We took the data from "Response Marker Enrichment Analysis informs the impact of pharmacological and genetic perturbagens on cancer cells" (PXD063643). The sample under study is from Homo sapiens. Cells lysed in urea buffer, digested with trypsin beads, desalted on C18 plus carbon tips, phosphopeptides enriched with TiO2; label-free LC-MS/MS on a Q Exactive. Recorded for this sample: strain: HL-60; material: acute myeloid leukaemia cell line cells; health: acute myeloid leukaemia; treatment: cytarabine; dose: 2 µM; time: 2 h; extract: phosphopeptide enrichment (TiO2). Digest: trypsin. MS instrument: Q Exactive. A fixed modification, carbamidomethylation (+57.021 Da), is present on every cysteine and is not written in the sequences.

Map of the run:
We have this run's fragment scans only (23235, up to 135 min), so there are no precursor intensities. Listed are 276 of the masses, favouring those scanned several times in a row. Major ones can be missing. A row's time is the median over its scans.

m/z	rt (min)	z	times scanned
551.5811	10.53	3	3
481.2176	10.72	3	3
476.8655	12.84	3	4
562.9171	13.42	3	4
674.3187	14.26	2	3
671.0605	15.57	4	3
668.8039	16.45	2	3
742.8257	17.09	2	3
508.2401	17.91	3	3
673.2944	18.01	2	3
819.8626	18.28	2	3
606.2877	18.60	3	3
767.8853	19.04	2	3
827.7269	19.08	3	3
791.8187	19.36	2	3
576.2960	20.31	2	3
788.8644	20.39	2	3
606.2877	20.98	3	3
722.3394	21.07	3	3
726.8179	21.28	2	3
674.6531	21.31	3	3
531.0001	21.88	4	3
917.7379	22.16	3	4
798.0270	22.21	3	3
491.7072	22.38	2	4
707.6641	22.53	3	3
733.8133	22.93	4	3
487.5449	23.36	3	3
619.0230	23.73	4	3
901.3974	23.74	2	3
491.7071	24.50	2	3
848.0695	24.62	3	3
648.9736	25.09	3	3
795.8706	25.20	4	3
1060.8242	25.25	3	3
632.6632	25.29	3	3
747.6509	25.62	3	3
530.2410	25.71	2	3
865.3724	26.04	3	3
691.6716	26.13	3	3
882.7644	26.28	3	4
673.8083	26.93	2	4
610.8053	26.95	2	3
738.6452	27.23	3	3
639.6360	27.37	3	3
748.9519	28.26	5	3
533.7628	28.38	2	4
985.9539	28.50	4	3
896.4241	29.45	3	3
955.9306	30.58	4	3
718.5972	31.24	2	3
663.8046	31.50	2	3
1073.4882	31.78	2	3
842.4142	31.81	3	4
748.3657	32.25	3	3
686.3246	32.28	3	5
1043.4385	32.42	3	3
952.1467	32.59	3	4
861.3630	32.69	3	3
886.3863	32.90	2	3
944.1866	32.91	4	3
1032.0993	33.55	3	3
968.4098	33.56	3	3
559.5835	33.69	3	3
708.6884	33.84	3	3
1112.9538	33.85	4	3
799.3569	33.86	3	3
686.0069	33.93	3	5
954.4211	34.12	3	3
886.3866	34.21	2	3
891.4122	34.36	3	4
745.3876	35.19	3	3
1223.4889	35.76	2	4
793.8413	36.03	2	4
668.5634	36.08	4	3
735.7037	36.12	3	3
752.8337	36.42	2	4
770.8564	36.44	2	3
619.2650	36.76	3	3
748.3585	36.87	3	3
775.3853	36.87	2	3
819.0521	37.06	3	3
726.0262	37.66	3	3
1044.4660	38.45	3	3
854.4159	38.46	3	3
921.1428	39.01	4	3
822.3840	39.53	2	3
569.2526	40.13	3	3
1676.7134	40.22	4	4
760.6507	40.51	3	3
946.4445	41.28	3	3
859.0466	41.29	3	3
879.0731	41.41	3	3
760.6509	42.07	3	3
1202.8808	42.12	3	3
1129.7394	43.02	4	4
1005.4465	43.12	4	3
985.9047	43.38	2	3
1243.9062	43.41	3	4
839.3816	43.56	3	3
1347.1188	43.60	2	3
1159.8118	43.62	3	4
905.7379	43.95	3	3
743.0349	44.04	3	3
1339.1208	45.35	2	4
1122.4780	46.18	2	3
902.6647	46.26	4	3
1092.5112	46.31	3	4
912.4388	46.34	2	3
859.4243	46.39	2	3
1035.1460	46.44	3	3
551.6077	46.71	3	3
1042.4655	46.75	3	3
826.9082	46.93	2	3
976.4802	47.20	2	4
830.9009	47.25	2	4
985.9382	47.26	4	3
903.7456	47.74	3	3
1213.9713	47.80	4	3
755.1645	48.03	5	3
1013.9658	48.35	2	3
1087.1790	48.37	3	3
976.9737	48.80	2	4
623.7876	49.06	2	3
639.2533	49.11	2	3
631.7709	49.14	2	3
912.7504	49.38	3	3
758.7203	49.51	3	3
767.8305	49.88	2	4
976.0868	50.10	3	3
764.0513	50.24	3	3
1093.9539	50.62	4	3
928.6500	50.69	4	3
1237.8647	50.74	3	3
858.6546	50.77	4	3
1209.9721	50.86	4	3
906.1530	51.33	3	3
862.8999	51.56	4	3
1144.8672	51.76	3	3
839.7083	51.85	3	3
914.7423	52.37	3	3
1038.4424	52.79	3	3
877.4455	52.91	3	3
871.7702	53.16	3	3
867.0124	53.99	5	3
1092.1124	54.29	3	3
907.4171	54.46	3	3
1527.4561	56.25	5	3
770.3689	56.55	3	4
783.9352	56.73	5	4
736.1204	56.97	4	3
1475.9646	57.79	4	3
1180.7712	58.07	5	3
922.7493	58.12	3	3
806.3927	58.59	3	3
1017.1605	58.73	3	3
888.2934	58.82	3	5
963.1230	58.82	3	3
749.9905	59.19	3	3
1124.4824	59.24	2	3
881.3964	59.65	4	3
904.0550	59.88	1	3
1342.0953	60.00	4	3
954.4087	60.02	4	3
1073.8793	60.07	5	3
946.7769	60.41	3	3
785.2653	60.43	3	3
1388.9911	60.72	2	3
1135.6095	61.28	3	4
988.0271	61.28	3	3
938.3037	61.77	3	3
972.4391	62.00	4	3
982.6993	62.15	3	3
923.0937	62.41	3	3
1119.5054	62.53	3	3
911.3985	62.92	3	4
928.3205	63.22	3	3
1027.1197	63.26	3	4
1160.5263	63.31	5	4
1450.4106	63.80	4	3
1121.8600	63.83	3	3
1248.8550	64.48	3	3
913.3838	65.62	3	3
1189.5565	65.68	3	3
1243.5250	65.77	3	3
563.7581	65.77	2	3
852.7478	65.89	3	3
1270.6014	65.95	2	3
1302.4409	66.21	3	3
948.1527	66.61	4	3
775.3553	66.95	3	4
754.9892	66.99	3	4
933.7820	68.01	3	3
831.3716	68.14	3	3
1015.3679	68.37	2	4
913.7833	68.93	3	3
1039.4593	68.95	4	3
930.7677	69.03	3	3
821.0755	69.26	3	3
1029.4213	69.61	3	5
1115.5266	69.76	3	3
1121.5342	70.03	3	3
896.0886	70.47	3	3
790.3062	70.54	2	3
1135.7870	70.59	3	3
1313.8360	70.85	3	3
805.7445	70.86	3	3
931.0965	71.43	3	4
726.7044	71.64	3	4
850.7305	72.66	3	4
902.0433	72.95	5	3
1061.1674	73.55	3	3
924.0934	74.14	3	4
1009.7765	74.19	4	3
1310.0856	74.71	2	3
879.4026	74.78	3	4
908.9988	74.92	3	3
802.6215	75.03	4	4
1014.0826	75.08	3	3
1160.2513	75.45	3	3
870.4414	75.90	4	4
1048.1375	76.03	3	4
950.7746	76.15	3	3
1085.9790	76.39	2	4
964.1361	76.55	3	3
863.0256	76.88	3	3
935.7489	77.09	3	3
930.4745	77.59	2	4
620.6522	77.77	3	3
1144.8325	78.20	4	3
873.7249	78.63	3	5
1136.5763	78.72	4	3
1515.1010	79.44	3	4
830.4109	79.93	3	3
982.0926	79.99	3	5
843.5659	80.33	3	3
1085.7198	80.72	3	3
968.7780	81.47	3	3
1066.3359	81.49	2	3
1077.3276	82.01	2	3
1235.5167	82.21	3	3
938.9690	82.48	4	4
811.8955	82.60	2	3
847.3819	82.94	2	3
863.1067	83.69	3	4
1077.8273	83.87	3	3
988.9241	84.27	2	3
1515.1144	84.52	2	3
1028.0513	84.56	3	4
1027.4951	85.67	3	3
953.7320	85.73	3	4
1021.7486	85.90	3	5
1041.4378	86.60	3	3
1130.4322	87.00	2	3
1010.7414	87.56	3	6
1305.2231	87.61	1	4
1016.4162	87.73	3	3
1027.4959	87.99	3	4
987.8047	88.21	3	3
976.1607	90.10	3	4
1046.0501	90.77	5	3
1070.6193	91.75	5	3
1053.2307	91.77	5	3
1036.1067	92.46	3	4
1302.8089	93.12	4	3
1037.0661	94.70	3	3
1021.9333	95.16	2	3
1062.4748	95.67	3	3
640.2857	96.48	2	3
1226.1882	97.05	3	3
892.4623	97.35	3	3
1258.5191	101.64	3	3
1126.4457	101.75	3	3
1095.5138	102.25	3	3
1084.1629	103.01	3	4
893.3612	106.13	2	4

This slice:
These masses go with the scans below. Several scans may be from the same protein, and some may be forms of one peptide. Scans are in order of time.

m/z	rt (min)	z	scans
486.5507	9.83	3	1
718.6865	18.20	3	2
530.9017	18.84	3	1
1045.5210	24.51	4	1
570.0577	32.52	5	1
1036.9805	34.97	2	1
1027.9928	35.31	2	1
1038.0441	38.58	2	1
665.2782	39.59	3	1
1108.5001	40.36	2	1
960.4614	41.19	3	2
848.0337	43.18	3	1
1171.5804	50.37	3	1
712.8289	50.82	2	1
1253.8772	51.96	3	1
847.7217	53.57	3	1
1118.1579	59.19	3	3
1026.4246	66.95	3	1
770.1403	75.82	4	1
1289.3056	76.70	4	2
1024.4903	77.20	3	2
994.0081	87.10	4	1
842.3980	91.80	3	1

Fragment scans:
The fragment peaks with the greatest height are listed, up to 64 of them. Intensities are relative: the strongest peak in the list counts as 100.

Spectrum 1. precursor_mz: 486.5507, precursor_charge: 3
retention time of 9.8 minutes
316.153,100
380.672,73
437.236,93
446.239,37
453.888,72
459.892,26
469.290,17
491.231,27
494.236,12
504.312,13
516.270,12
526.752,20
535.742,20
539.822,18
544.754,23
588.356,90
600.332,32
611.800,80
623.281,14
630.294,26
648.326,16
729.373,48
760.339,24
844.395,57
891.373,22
Match: HGLAHDEMKS(+79.97)PR
P(correct): 99%
Also possible: none found
Source protein: Thyroid hormone receptor-associated protein 3 (THRAP3, Q9Y2W1)
Peak annotations: b6++ 316.153, b7++ 380.672, precursor-H3PO4+++ 453.888, y4-H3PO4 469.290, y8-H3PO4++ 491.231, b5 516.270, y9-H3PO4++ 526.752, b10-H3PO4++ 544.754, y5-H3PO4 600.332, y11-H3PO4++ 611.800, y10-H2O++ 623.281, y6-H3PO4 729.373, b7 760.339, y7-H3PO4 844.395, b8 891.373

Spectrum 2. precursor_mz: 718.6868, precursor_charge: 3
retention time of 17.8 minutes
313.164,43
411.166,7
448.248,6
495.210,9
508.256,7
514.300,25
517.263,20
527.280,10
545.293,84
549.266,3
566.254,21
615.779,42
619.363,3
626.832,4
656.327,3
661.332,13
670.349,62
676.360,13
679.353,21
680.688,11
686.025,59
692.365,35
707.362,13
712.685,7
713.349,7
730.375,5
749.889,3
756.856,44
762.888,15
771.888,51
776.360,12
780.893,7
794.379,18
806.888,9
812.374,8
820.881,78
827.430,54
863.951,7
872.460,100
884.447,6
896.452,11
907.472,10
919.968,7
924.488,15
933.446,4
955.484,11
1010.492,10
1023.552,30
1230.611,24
Match: RSS(+79.97)PSARPPDVPGQQPQAAK
P(correct): 80%
Also possible: RS(+79.97)SPSARPPDVPGQQPQAAK 10%
Same sequence; the site is what is uncertain.
Source protein: E3 ubiquitin-protein ligase ZFP91 (ZFP91, Q96JP5)
Peak annotations, assuming the first: b3-H3PO4 313.164, y5 514.300, b10-H3PO4++ 517.263, b10++ 566.254, b11++ 615.779, precursor-H3PO4+++ 686.025, precursor-H2O+++ 712.685, b14++ 756.856, b15-H3PO4++ 771.888, b15-NH3++ 812.374, b15++ 820.881, y8 827.430, y17-NH3++ 863.951, y17++ 872.460, b17-H3PO4++ 884.447, y9-NH3 907.472, b18-H3PO4++ 919.968, y9 924.488, b17++ 933.446, b19-H3PO4++ 955.484, y10 1023.552

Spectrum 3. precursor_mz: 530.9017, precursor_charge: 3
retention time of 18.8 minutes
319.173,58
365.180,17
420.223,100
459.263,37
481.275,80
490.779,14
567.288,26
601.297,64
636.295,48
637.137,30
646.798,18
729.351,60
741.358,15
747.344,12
Match: SLREDQQS(+79.97)FTGSR
P(correct): 99%
Also possible: none found
Source protein: Linker for activation of T-cells family member 2 (LAT2, Q9GZY6)
Peak annotations: y3 319.173, b6++ 365.180, y4 420.223, y5 567.288, b5 601.297, y11-H3PO4++ 646.798, b6 729.351

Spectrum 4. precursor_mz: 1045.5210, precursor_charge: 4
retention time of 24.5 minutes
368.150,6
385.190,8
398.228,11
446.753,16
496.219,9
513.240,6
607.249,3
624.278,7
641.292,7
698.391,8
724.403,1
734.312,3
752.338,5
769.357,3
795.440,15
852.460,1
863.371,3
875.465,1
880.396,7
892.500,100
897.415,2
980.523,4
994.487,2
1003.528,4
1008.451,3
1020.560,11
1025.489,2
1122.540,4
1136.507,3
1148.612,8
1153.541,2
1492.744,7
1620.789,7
Match: none found

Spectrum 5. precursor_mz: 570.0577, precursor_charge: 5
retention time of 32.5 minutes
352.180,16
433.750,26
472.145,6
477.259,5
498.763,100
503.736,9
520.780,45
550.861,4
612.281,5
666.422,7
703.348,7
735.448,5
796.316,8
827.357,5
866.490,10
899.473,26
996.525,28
Match: RPNEDS(+79.97)DEDEEKGAVVPPVHDIYR
P(correct): 90%
Also possible: none found
Source protein: Cleavage stimulation factor subunit 3 (CSTF3, Q12996)
Peak annotations: y5++ 352.180, y8++ 498.763, b5 612.281, y5 703.348, b7-H3PO4 796.316, b15-H3PO4++ 827.357, y7 899.473, y8 996.525

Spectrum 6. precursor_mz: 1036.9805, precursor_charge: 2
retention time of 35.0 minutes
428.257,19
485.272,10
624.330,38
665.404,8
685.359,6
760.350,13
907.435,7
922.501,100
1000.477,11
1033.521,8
Match: ALSGTS(+79.97)PDDVQPGPSVGPPSK
P(correct): 50%
Also possible: ALSGT(+79.97)SPDDVQPGPSVGPPSK 5%; another sequence or form 45%
Same sequence; the site is what is uncertain.
Source protein: Nitric oxide synthase-interacting protein (NOSIP, Q9Y314), if the peptide is right
Peak annotations, assuming the first: y4 428.257, y5 485.272, y10 922.501, y11-NH3 1033.521

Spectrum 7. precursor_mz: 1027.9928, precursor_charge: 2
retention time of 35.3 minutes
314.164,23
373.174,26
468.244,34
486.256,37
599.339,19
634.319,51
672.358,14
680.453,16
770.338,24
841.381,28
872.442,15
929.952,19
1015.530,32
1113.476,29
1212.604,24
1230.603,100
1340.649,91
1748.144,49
Match: TAAELLQSQGSQAGGS(+79.97)QTLK
P(correct): 55%
Also possible: TAAELLQSQGSQAGGSQT(+79.97)LK 35%
Same sequence; the site is what is uncertain.
Source protein: Septin-6 (SEPTIN6, Q14141)
Peak annotations, assuming the first: b4 373.174, b5-H2O 468.244, b5 486.256, b6 599.339, y7-H3PO4 672.358, y7 770.338, y8 841.381, y11-H3PO4 1015.530, y11 1113.476, y13-H3PO4 1230.603

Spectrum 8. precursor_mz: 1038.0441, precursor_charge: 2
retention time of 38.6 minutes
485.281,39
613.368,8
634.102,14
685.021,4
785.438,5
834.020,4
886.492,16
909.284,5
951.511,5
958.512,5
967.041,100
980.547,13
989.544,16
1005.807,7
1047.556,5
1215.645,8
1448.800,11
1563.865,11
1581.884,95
Match: TS(+79.97)PKPAVVETVTTAKPQQI
P(correct): 75%
Also possible: T(+79.97)SPKPAVVETVTTAKPQQI 15%
Same sequence; the site is what is uncertain.
Source protein: Methionine--tRNA ligase, cytoplasmic (MARS1, P56192)
Peak annotations, assuming the first: y4 485.281, y5 613.368, y7 785.438, y8 886.492, y11 1215.645, y15-H2O 1563.865, y15 1581.884

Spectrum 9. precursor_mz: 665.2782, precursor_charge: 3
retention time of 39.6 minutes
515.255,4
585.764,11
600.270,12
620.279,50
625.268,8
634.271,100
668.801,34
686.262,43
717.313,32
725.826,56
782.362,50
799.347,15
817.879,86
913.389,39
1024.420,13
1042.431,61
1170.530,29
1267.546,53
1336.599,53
Match: unidentified

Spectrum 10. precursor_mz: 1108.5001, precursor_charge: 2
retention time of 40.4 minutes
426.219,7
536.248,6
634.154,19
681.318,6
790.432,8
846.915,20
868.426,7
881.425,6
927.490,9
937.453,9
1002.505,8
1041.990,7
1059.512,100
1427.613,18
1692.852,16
Match: DLQS(+79.97)PDFTTGFHSDKIEAK
P(correct): 60%
Also possible: another sequence or form 40%
Source protein: Inhibitor of Bruton tyrosine kinase (IBTK, Q9P2D0), if the peptide is right
Peak annotations: y7 790.432, y15++ 846.915, y16-H3PO4++ 881.425, y8 927.490, y18-H2O++ 1041.990, precursor-H3PO4++ 1059.512, y15 1692.852

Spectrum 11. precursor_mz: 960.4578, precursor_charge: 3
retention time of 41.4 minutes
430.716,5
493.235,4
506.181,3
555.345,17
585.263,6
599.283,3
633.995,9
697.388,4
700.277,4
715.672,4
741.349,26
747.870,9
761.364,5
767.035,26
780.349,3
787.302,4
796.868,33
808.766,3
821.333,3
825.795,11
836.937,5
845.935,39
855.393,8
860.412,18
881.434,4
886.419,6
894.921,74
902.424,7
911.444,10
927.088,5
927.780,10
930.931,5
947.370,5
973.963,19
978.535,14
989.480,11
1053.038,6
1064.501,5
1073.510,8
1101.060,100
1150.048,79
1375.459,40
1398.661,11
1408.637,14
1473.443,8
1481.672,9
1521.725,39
Match: RATLGPTPTT(+79.97)PPQPPDPSQPPPGPMQH
P(correct): 45%
Also possible: RATLGPTPT(+79.97)TPPQPPDPSQPPPGPMQH 10%; RATLGPT(+79.97)PTTPPQPPDPSQPPPGPMQH 5%; another sequence or form 40%
Same sequence; the site is what is uncertain.
Source protein: E3 ubiquitin-protein ligase PPP1R11 (PPP1R11, O60927), if the peptide is right
Peak annotations, assuming the first: y8++ 430.716, b7 697.388, y14++ 741.349, y15-NH3++ 796.868, y8 860.412, y17++ 902.424, precursor-H3PO4+++ 927.780, b10-H3PO4 978.535, b13 1398.661, y14 1481.672

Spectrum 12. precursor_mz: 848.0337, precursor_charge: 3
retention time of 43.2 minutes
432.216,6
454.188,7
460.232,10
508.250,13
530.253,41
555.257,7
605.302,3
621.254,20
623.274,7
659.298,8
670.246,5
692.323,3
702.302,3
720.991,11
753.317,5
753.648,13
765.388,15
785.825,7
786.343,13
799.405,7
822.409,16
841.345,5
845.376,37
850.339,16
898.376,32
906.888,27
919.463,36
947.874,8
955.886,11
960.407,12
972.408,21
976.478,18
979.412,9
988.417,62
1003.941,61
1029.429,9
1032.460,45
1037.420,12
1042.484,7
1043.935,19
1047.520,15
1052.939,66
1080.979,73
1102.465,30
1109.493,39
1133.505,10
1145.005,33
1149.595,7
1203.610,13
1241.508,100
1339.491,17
Match: GVAGPGPIGREPDPDS(+79.97)DWEPEER
P(correct): 90%
Also possible: none found
Source protein: Neugrin (NGRN, Q9NPE2)
Peak annotations: y4 530.253, y10-H3PO4++ 621.254, y5 659.298, y10++ 670.246, y6 845.376, y15-H3PO4++ 898.376, y7 960.407, y8-H3PO4 1029.429, y17-NH3++ 1043.935, b13 1203.610, y10-H3PO4 1241.508, y10 1339.491

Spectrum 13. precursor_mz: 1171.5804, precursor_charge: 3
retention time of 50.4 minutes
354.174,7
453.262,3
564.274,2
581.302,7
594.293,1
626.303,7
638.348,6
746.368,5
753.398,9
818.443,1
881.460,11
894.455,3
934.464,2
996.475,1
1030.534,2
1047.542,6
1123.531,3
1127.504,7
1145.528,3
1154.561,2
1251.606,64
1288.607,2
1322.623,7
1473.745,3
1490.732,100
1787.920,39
Match: QTPT(+79.97)PPTTQLPQQVQPSLPAAPSADQPQQQPR
P(correct): 40%
Also possible: QT(+79.97)PTPPTTQLPQQVQPSLPAAPSADQPQQQPR 30%; QTPTPPTT(+79.97)QLPQQVQPSLPAAPSADQPQQQPR 5%; QTPTPPT(+79.97)TQLPQQVQPSLPAAPSADQPQQQPR 5%
Same sequence; the site is what is uncertain.
Source protein: Histone acetyltransferase p300 (EP300, Q09472)
Peak annotations, assuming the first: internal PQQ 354.174, internal PQQVQ 581.302, y11++ 626.303, internal PPTTQL 638.348, y6 753.398, y7 881.460, y17++ 894.455, b9-H3PO4 934.464, y8 996.475, b10-H3PO4 1047.542, b10-H2O 1127.504, b10 1145.528, y10 1154.561, y11 1251.606, y12 1322.623, y14 1490.732, y17 1787.920

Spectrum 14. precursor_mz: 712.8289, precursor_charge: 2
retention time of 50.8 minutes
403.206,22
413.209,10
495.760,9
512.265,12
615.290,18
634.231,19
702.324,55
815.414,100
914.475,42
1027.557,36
Match: S(+79.97)TELVLSPDMPR
P(correct): 70%
Also possible: ST(+79.97)ELVLSPDMPR 25%
Same sequence; the site is what is uncertain.
Source protein: RB1-inducible coiled-coil protein 1 (RB1CC1, Q8TDY2)
Peak annotations, assuming the first: b5-H3PO4 512.265, y5 615.290, y6 702.324, y7 815.414, y8 914.475, y9 1027.557

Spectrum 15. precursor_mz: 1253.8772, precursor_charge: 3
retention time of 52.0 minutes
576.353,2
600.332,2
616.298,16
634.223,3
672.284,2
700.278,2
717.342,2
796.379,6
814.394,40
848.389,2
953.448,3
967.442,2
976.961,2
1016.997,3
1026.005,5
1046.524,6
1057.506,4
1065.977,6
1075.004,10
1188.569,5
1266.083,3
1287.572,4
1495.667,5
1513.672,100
Match: SKPSS(+79.97)PVVS(+79.97)EKEFNLDDNIPEDDSGVPTPEDAGK
P(correct): 15%
Also possible: S(+79.97)KPSS(+79.97)PVVSEKEFNLDDNIPEDDSGVPTPEDAGK 15%; SKPS(+79.97)S(+79.97)PVVSEKEFNLDDNIPEDDSGVPTPEDAGK 15%; another sequence or form 55%
Same sequence; the site is what is uncertain.
Source protein: SAM and SH3 domain-containing protein 3 (SASH3, O75995), if the peptide is right
Peak annotations, assuming the first: y6 616.298, y7 717.342, y8-H2O 796.379, y8 814.394, y10-NH3 953.448, y11 1057.506, b19-H3PO4++ 1075.004, b11-H3PO4 1188.569, y13 1287.572, y15-H2O 1495.667, y15 1513.672

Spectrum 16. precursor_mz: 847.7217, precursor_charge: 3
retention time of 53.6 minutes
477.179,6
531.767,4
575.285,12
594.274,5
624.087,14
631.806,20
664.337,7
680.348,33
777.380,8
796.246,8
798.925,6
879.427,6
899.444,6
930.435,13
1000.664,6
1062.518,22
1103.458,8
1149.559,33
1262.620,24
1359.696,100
Match: APSEEDS(+79.97)LSSVPISPYKDEPWK
P(correct): 15%
Also possible: APSEEDSLS(+79.97)SVPISPYKDEPWK 15%; APS(+79.97)EEDSLSSVPISPYKDEPWK 15%; APSEEDSLSS(+79.97)VPISPYKDEPWK 10%; another sequence or form 45%
Same sequence; the site is what is uncertain.
Source protein: Small ribosomal subunit protein mS40 (MRPS18B, Q9Y676), if the peptide is right
Peak annotations, assuming the first: y8++ 531.767, y9++ 575.285, y11++ 680.348, b7 796.246, y8 1062.518, y9 1149.559, y10 1262.620, y11 1359.696

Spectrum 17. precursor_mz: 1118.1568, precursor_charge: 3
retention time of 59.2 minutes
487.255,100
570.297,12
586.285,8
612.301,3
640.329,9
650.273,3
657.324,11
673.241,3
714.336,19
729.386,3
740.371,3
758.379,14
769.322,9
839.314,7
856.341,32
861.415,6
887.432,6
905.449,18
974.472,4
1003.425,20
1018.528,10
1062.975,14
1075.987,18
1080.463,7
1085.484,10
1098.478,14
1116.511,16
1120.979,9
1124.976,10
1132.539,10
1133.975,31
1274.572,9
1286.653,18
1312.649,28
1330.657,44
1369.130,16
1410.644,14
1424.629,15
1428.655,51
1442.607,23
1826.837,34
Match: T(+79.97)VAISDAAQLPHDYCTTPGGTLFSTT(+79.97)PGGTR
P(correct): 35%
Also possible: TVAIS(+79.97)DAAQLPHDYCTTPGGTLFSTT(+79.97)PGGTR 30%; TVAISDAAQLPHDY(+79.97)CTTPGGTLFSTT(+79.97)PGGTR 10%; TVAISDAAQLPHDYCTT(+79.97)PGGTLFSTT(+79.97)PGGTR 10%; another sequence or form 15%
Same sequence; the site is what is uncertain.
Source protein: Eukaryotic translation initiation factor 4E-binding protein 2 (EIF4EBP2, Q13542)
Peak annotations, assuming the first: y5 487.255, y6-H3PO4 570.297, b7-H3PO4 640.329, y6-H2O 650.273, internal PHDYC 673.241, y8-H3PO4 758.379, y7 769.322, y8-NH3 839.314, y8 856.341, y9-H3PO4 905.449, y9 1003.425, y10-H3PO4 1018.528, precursor-H3PO4+++ 1085.484, y10-H2O 1098.478, y10 1116.511, y12 1274.572, y14-H3PO4 1330.657, y14-H2O 1410.644, y14 1428.655, b17-H3PO4 1826.837

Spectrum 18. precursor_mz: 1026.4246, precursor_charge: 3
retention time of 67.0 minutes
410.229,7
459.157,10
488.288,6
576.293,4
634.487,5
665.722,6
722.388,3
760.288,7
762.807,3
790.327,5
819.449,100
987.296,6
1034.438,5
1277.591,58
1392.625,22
Match: VGHMS(+79.97)S(+79.97)VELDDELLDPDMDPPHPFPK
P(correct): 90%
Also possible: none found
Source protein: H(+)/Cl(-) exchange transporter 7 (CLCN7, P51798)
Peak annotations: y7++ 410.229, y4 488.288, internal PPHPF 576.293, b11++ 665.722, y6 722.388, b7-H3PO4 760.288, y7 819.449, b8 987.296, y11 1277.591, y12 1392.625

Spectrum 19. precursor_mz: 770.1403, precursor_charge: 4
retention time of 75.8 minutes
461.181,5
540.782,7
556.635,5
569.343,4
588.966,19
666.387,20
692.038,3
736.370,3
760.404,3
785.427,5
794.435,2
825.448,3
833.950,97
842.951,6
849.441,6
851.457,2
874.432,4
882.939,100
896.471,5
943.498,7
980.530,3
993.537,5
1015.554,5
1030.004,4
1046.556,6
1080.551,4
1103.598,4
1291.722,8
Match: ELS(+79.97)PLISLPSPVPPLS(+79.97)PIHSNQQTLPR
P(correct): 40%
Also possible: ELSPLISLPS(+79.97)PVPPLS(+79.97)PIHSNQQTLPR 10%; ELSPLIS(+79.97)LPSPVPPLS(+79.97)PIHSNQQTLPR 5%; another sequence or form 45%
Same sequence; the site is what is uncertain.
Source protein: AF4/FMR2 family member 1 (AFF1, P51825), if the peptide is right
Peak annotations, assuming the first: y9++ 540.782, y15+++ 588.966, y14-H3PO4++ 785.427, y15-H3PO4++ 833.950, y15-NH3++ 874.432, y15++ 882.939, y8 943.498, y9 1080.551

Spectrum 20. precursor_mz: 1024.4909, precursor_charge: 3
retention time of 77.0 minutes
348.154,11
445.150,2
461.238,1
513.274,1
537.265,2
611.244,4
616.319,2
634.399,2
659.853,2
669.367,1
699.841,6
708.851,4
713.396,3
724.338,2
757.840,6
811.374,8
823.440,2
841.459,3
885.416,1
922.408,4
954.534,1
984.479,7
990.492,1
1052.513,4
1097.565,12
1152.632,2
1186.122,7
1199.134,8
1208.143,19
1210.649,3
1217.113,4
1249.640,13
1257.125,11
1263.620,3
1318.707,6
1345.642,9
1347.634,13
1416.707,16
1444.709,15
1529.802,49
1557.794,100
Match: FAELPEFRPEEVLPS(+79.97)PTLQSLATS(+79.97)PR
P(correct): 80%
Also possible: FAELPEFRPEEVLPS(+79.97)PTLQSLAT(+79.97)SPR 10%
Same sequence; the site is what is uncertain.
Source protein: Protein capicua homolog (CIC, Q96RK0)
Peak annotations, assuming the first: b3 348.154, b4 461.238, y5-H3PO4 513.274, y13-H3PO4++ 708.851, y7-H3PO4 713.396, y6 724.338, y13++ 757.840, y7 811.374, y8-H3PO4 841.459, y8-NH3 922.408, y9-H3PO4 954.534, y9 1052.513, y11-H3PO4 1152.632, y22-H3PO4++ 1257.125, b11 1345.642, a12 1416.707, b12 1444.709, a13 1529.802, b13 1557.794

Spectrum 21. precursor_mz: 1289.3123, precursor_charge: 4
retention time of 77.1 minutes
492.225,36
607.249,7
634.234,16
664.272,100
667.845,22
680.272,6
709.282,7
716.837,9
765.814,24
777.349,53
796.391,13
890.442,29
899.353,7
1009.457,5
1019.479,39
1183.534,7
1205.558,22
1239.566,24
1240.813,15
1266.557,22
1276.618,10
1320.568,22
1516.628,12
Match: not identified

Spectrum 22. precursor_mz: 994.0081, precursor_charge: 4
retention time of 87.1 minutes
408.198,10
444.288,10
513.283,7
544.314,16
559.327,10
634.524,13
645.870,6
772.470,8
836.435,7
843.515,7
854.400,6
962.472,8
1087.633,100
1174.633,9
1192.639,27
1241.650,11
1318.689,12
Match: YLMLPAPM(+15.99)LGSAETPPPVPAPGS(+79.97)PVSGSSPFATQVGVIR picked at isotope +1
P(correct): 20%
Also possible: YLMLPAPM(+15.99)LGSAETPPPVPAPGSPVSGSS(+79.97)PFATQVGVIR picked at isotope +1 15%; YLMLPAPM(+15.99)LGSAET(+79.97)PPPVPAPGSPVSGSSPFATQVGVIR picked at isotope +1 10%; YLMLPAPM(+15.99)LGSAETPPPVPAPGSPVS(+79.97)GSSPFATQVGVIR picked at isotope +1 5%; another sequence or form 50%
Same sequence; the site is what is uncertain.
Source protein: Transcription intermediary factor 1-alpha (TRIM24, O15164), if the peptide is right
Peak annotations, assuming the first: b3 408.198, y4 444.288, y10++ 544.314, internal PPPVPA 559.327, y7 772.470, y8 843.515, y10 1087.633, y13 1318.689

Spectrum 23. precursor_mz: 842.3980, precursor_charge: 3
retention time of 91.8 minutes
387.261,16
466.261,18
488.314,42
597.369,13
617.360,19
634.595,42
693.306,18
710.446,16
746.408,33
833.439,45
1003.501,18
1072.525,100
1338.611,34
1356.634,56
Match: S(+79.97)ILTSLLLNSSQSS(+79.97)TSEETVLR
P(correct): 10%
Also possible: S(+79.97)ILTSLLLNSSQSST(+79.97)SEETVLR 10%; SILTS(+79.97)LLLNSSQSS(+79.97)TSEETVLR 5%; SILTS(+79.97)LLLNSSQSST(+79.97)SEETVLR 5%; another sequence or form 70%
Same sequence; the site is what is uncertain.
Source protein: Transcription intermediary factor 1-alpha (TRIM24, O15164), if the peptide is right
Peak annotations, assuming the first: y4 488.314, b6-H3PO4 597.369, y5 617.360, y12-H2O++ 693.306, b7-H3PO4 710.446, y6 746.408, y7 833.439, y9-H3PO4 1003.501

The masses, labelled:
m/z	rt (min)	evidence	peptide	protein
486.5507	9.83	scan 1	HGLAHDEMKS(+79.97)PR	THRAP3
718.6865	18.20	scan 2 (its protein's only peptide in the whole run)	RSS(+79.97)PSARPPDVPGQQPQAAK (site uncertain)	ZFP91 (rests on one peptide)
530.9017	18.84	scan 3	SLREDQQS(+79.97)FTGSR	LAT2
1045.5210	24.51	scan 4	unassigned	-
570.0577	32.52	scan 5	RPNEDS(+79.97)DEDEEKGAVVPPVHDIYR	CSTF3
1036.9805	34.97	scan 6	ALSGTS(+79.97)PDDVQPGPSVGPPSK (only a guess)	NOSIP, if the peptide is right
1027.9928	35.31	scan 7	TAAELLQSQGSQAGGS(+79.97)QTLK (site uncertain)	SEPTIN6
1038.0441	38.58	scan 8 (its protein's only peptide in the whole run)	TS(+79.97)PKPAVVETVTTAKPQQI (site uncertain)	MARS1 (rests on one peptide)
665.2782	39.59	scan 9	unassigned	-
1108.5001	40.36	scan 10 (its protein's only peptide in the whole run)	DLQS(+79.97)PDFTTGFHSDKIEAK (uncertain)	IBTK, if the peptide is right (rests on one peptide)
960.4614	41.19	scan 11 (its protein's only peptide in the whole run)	RATLGPTPTT(+79.97)PPQPPDPSQPPPGPMQH (only a guess)	PPP1R11, if the peptide is right (rests on one peptide)
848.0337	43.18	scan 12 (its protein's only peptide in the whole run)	GVAGPGPIGREPDPDS(+79.97)DWEPEER	NGRN (rests on one peptide)
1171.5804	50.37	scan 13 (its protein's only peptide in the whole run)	QTPT(+79.97)PPTTQLPQQVQPSLPAAPSADQPQQQPR (site uncertain)	EP300 (rests on one peptide)
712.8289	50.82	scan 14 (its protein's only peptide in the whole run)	S(+79.97)TELVLSPDMPR (site uncertain)	RB1CC1 (rests on one peptide)
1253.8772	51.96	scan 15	SKPSS(+79.97)PVVS(+79.97)EKEFNLDDNIPEDDSGVPTPEDAGK (only a guess)	SASH3, if the peptide is right
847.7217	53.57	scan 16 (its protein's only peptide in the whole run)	APSEEDS(+79.97)LSSVPISPYKDEPWK (only a guess)	MRPS18B, if the peptide is right (rests on one peptide)
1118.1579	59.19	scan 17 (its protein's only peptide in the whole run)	T(+79.97)VAISDAAQLPHDYCTTPGGTLFSTT(+79.97)PGGTR (site uncertain)	EIF4EBP2 (rests on one peptide)
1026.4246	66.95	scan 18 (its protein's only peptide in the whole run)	VGHMS(+79.97)S(+79.97)VELDDELLDPDMDPPHPFPK	CLCN7 (rests on one peptide)
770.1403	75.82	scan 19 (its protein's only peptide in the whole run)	ELS(+79.97)PLISLPSPVPPLS(+79.97)PIHSNQQTLPR (only a guess)	AFF1, if the peptide is right (rests on one peptide)
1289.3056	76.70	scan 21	unassigned	-
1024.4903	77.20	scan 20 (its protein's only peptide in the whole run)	FAELPEFRPEEVLPS(+79.97)PTLQSLATS(+79.97)PR (site uncertain)	CIC (rests on one peptide)
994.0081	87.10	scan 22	YLMLPAPM(+15.99)LGSAETPPPVPAPGS(+79.97)PVSGSSPFATQVGVIR picked at isotope +1 (only a guess)	TRIM24, if the peptide is right
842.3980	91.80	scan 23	S(+79.97)ILTSLLLNSSQSS(+79.97)TSEETVLR (only a guess)	TRIM24, if the peptide is right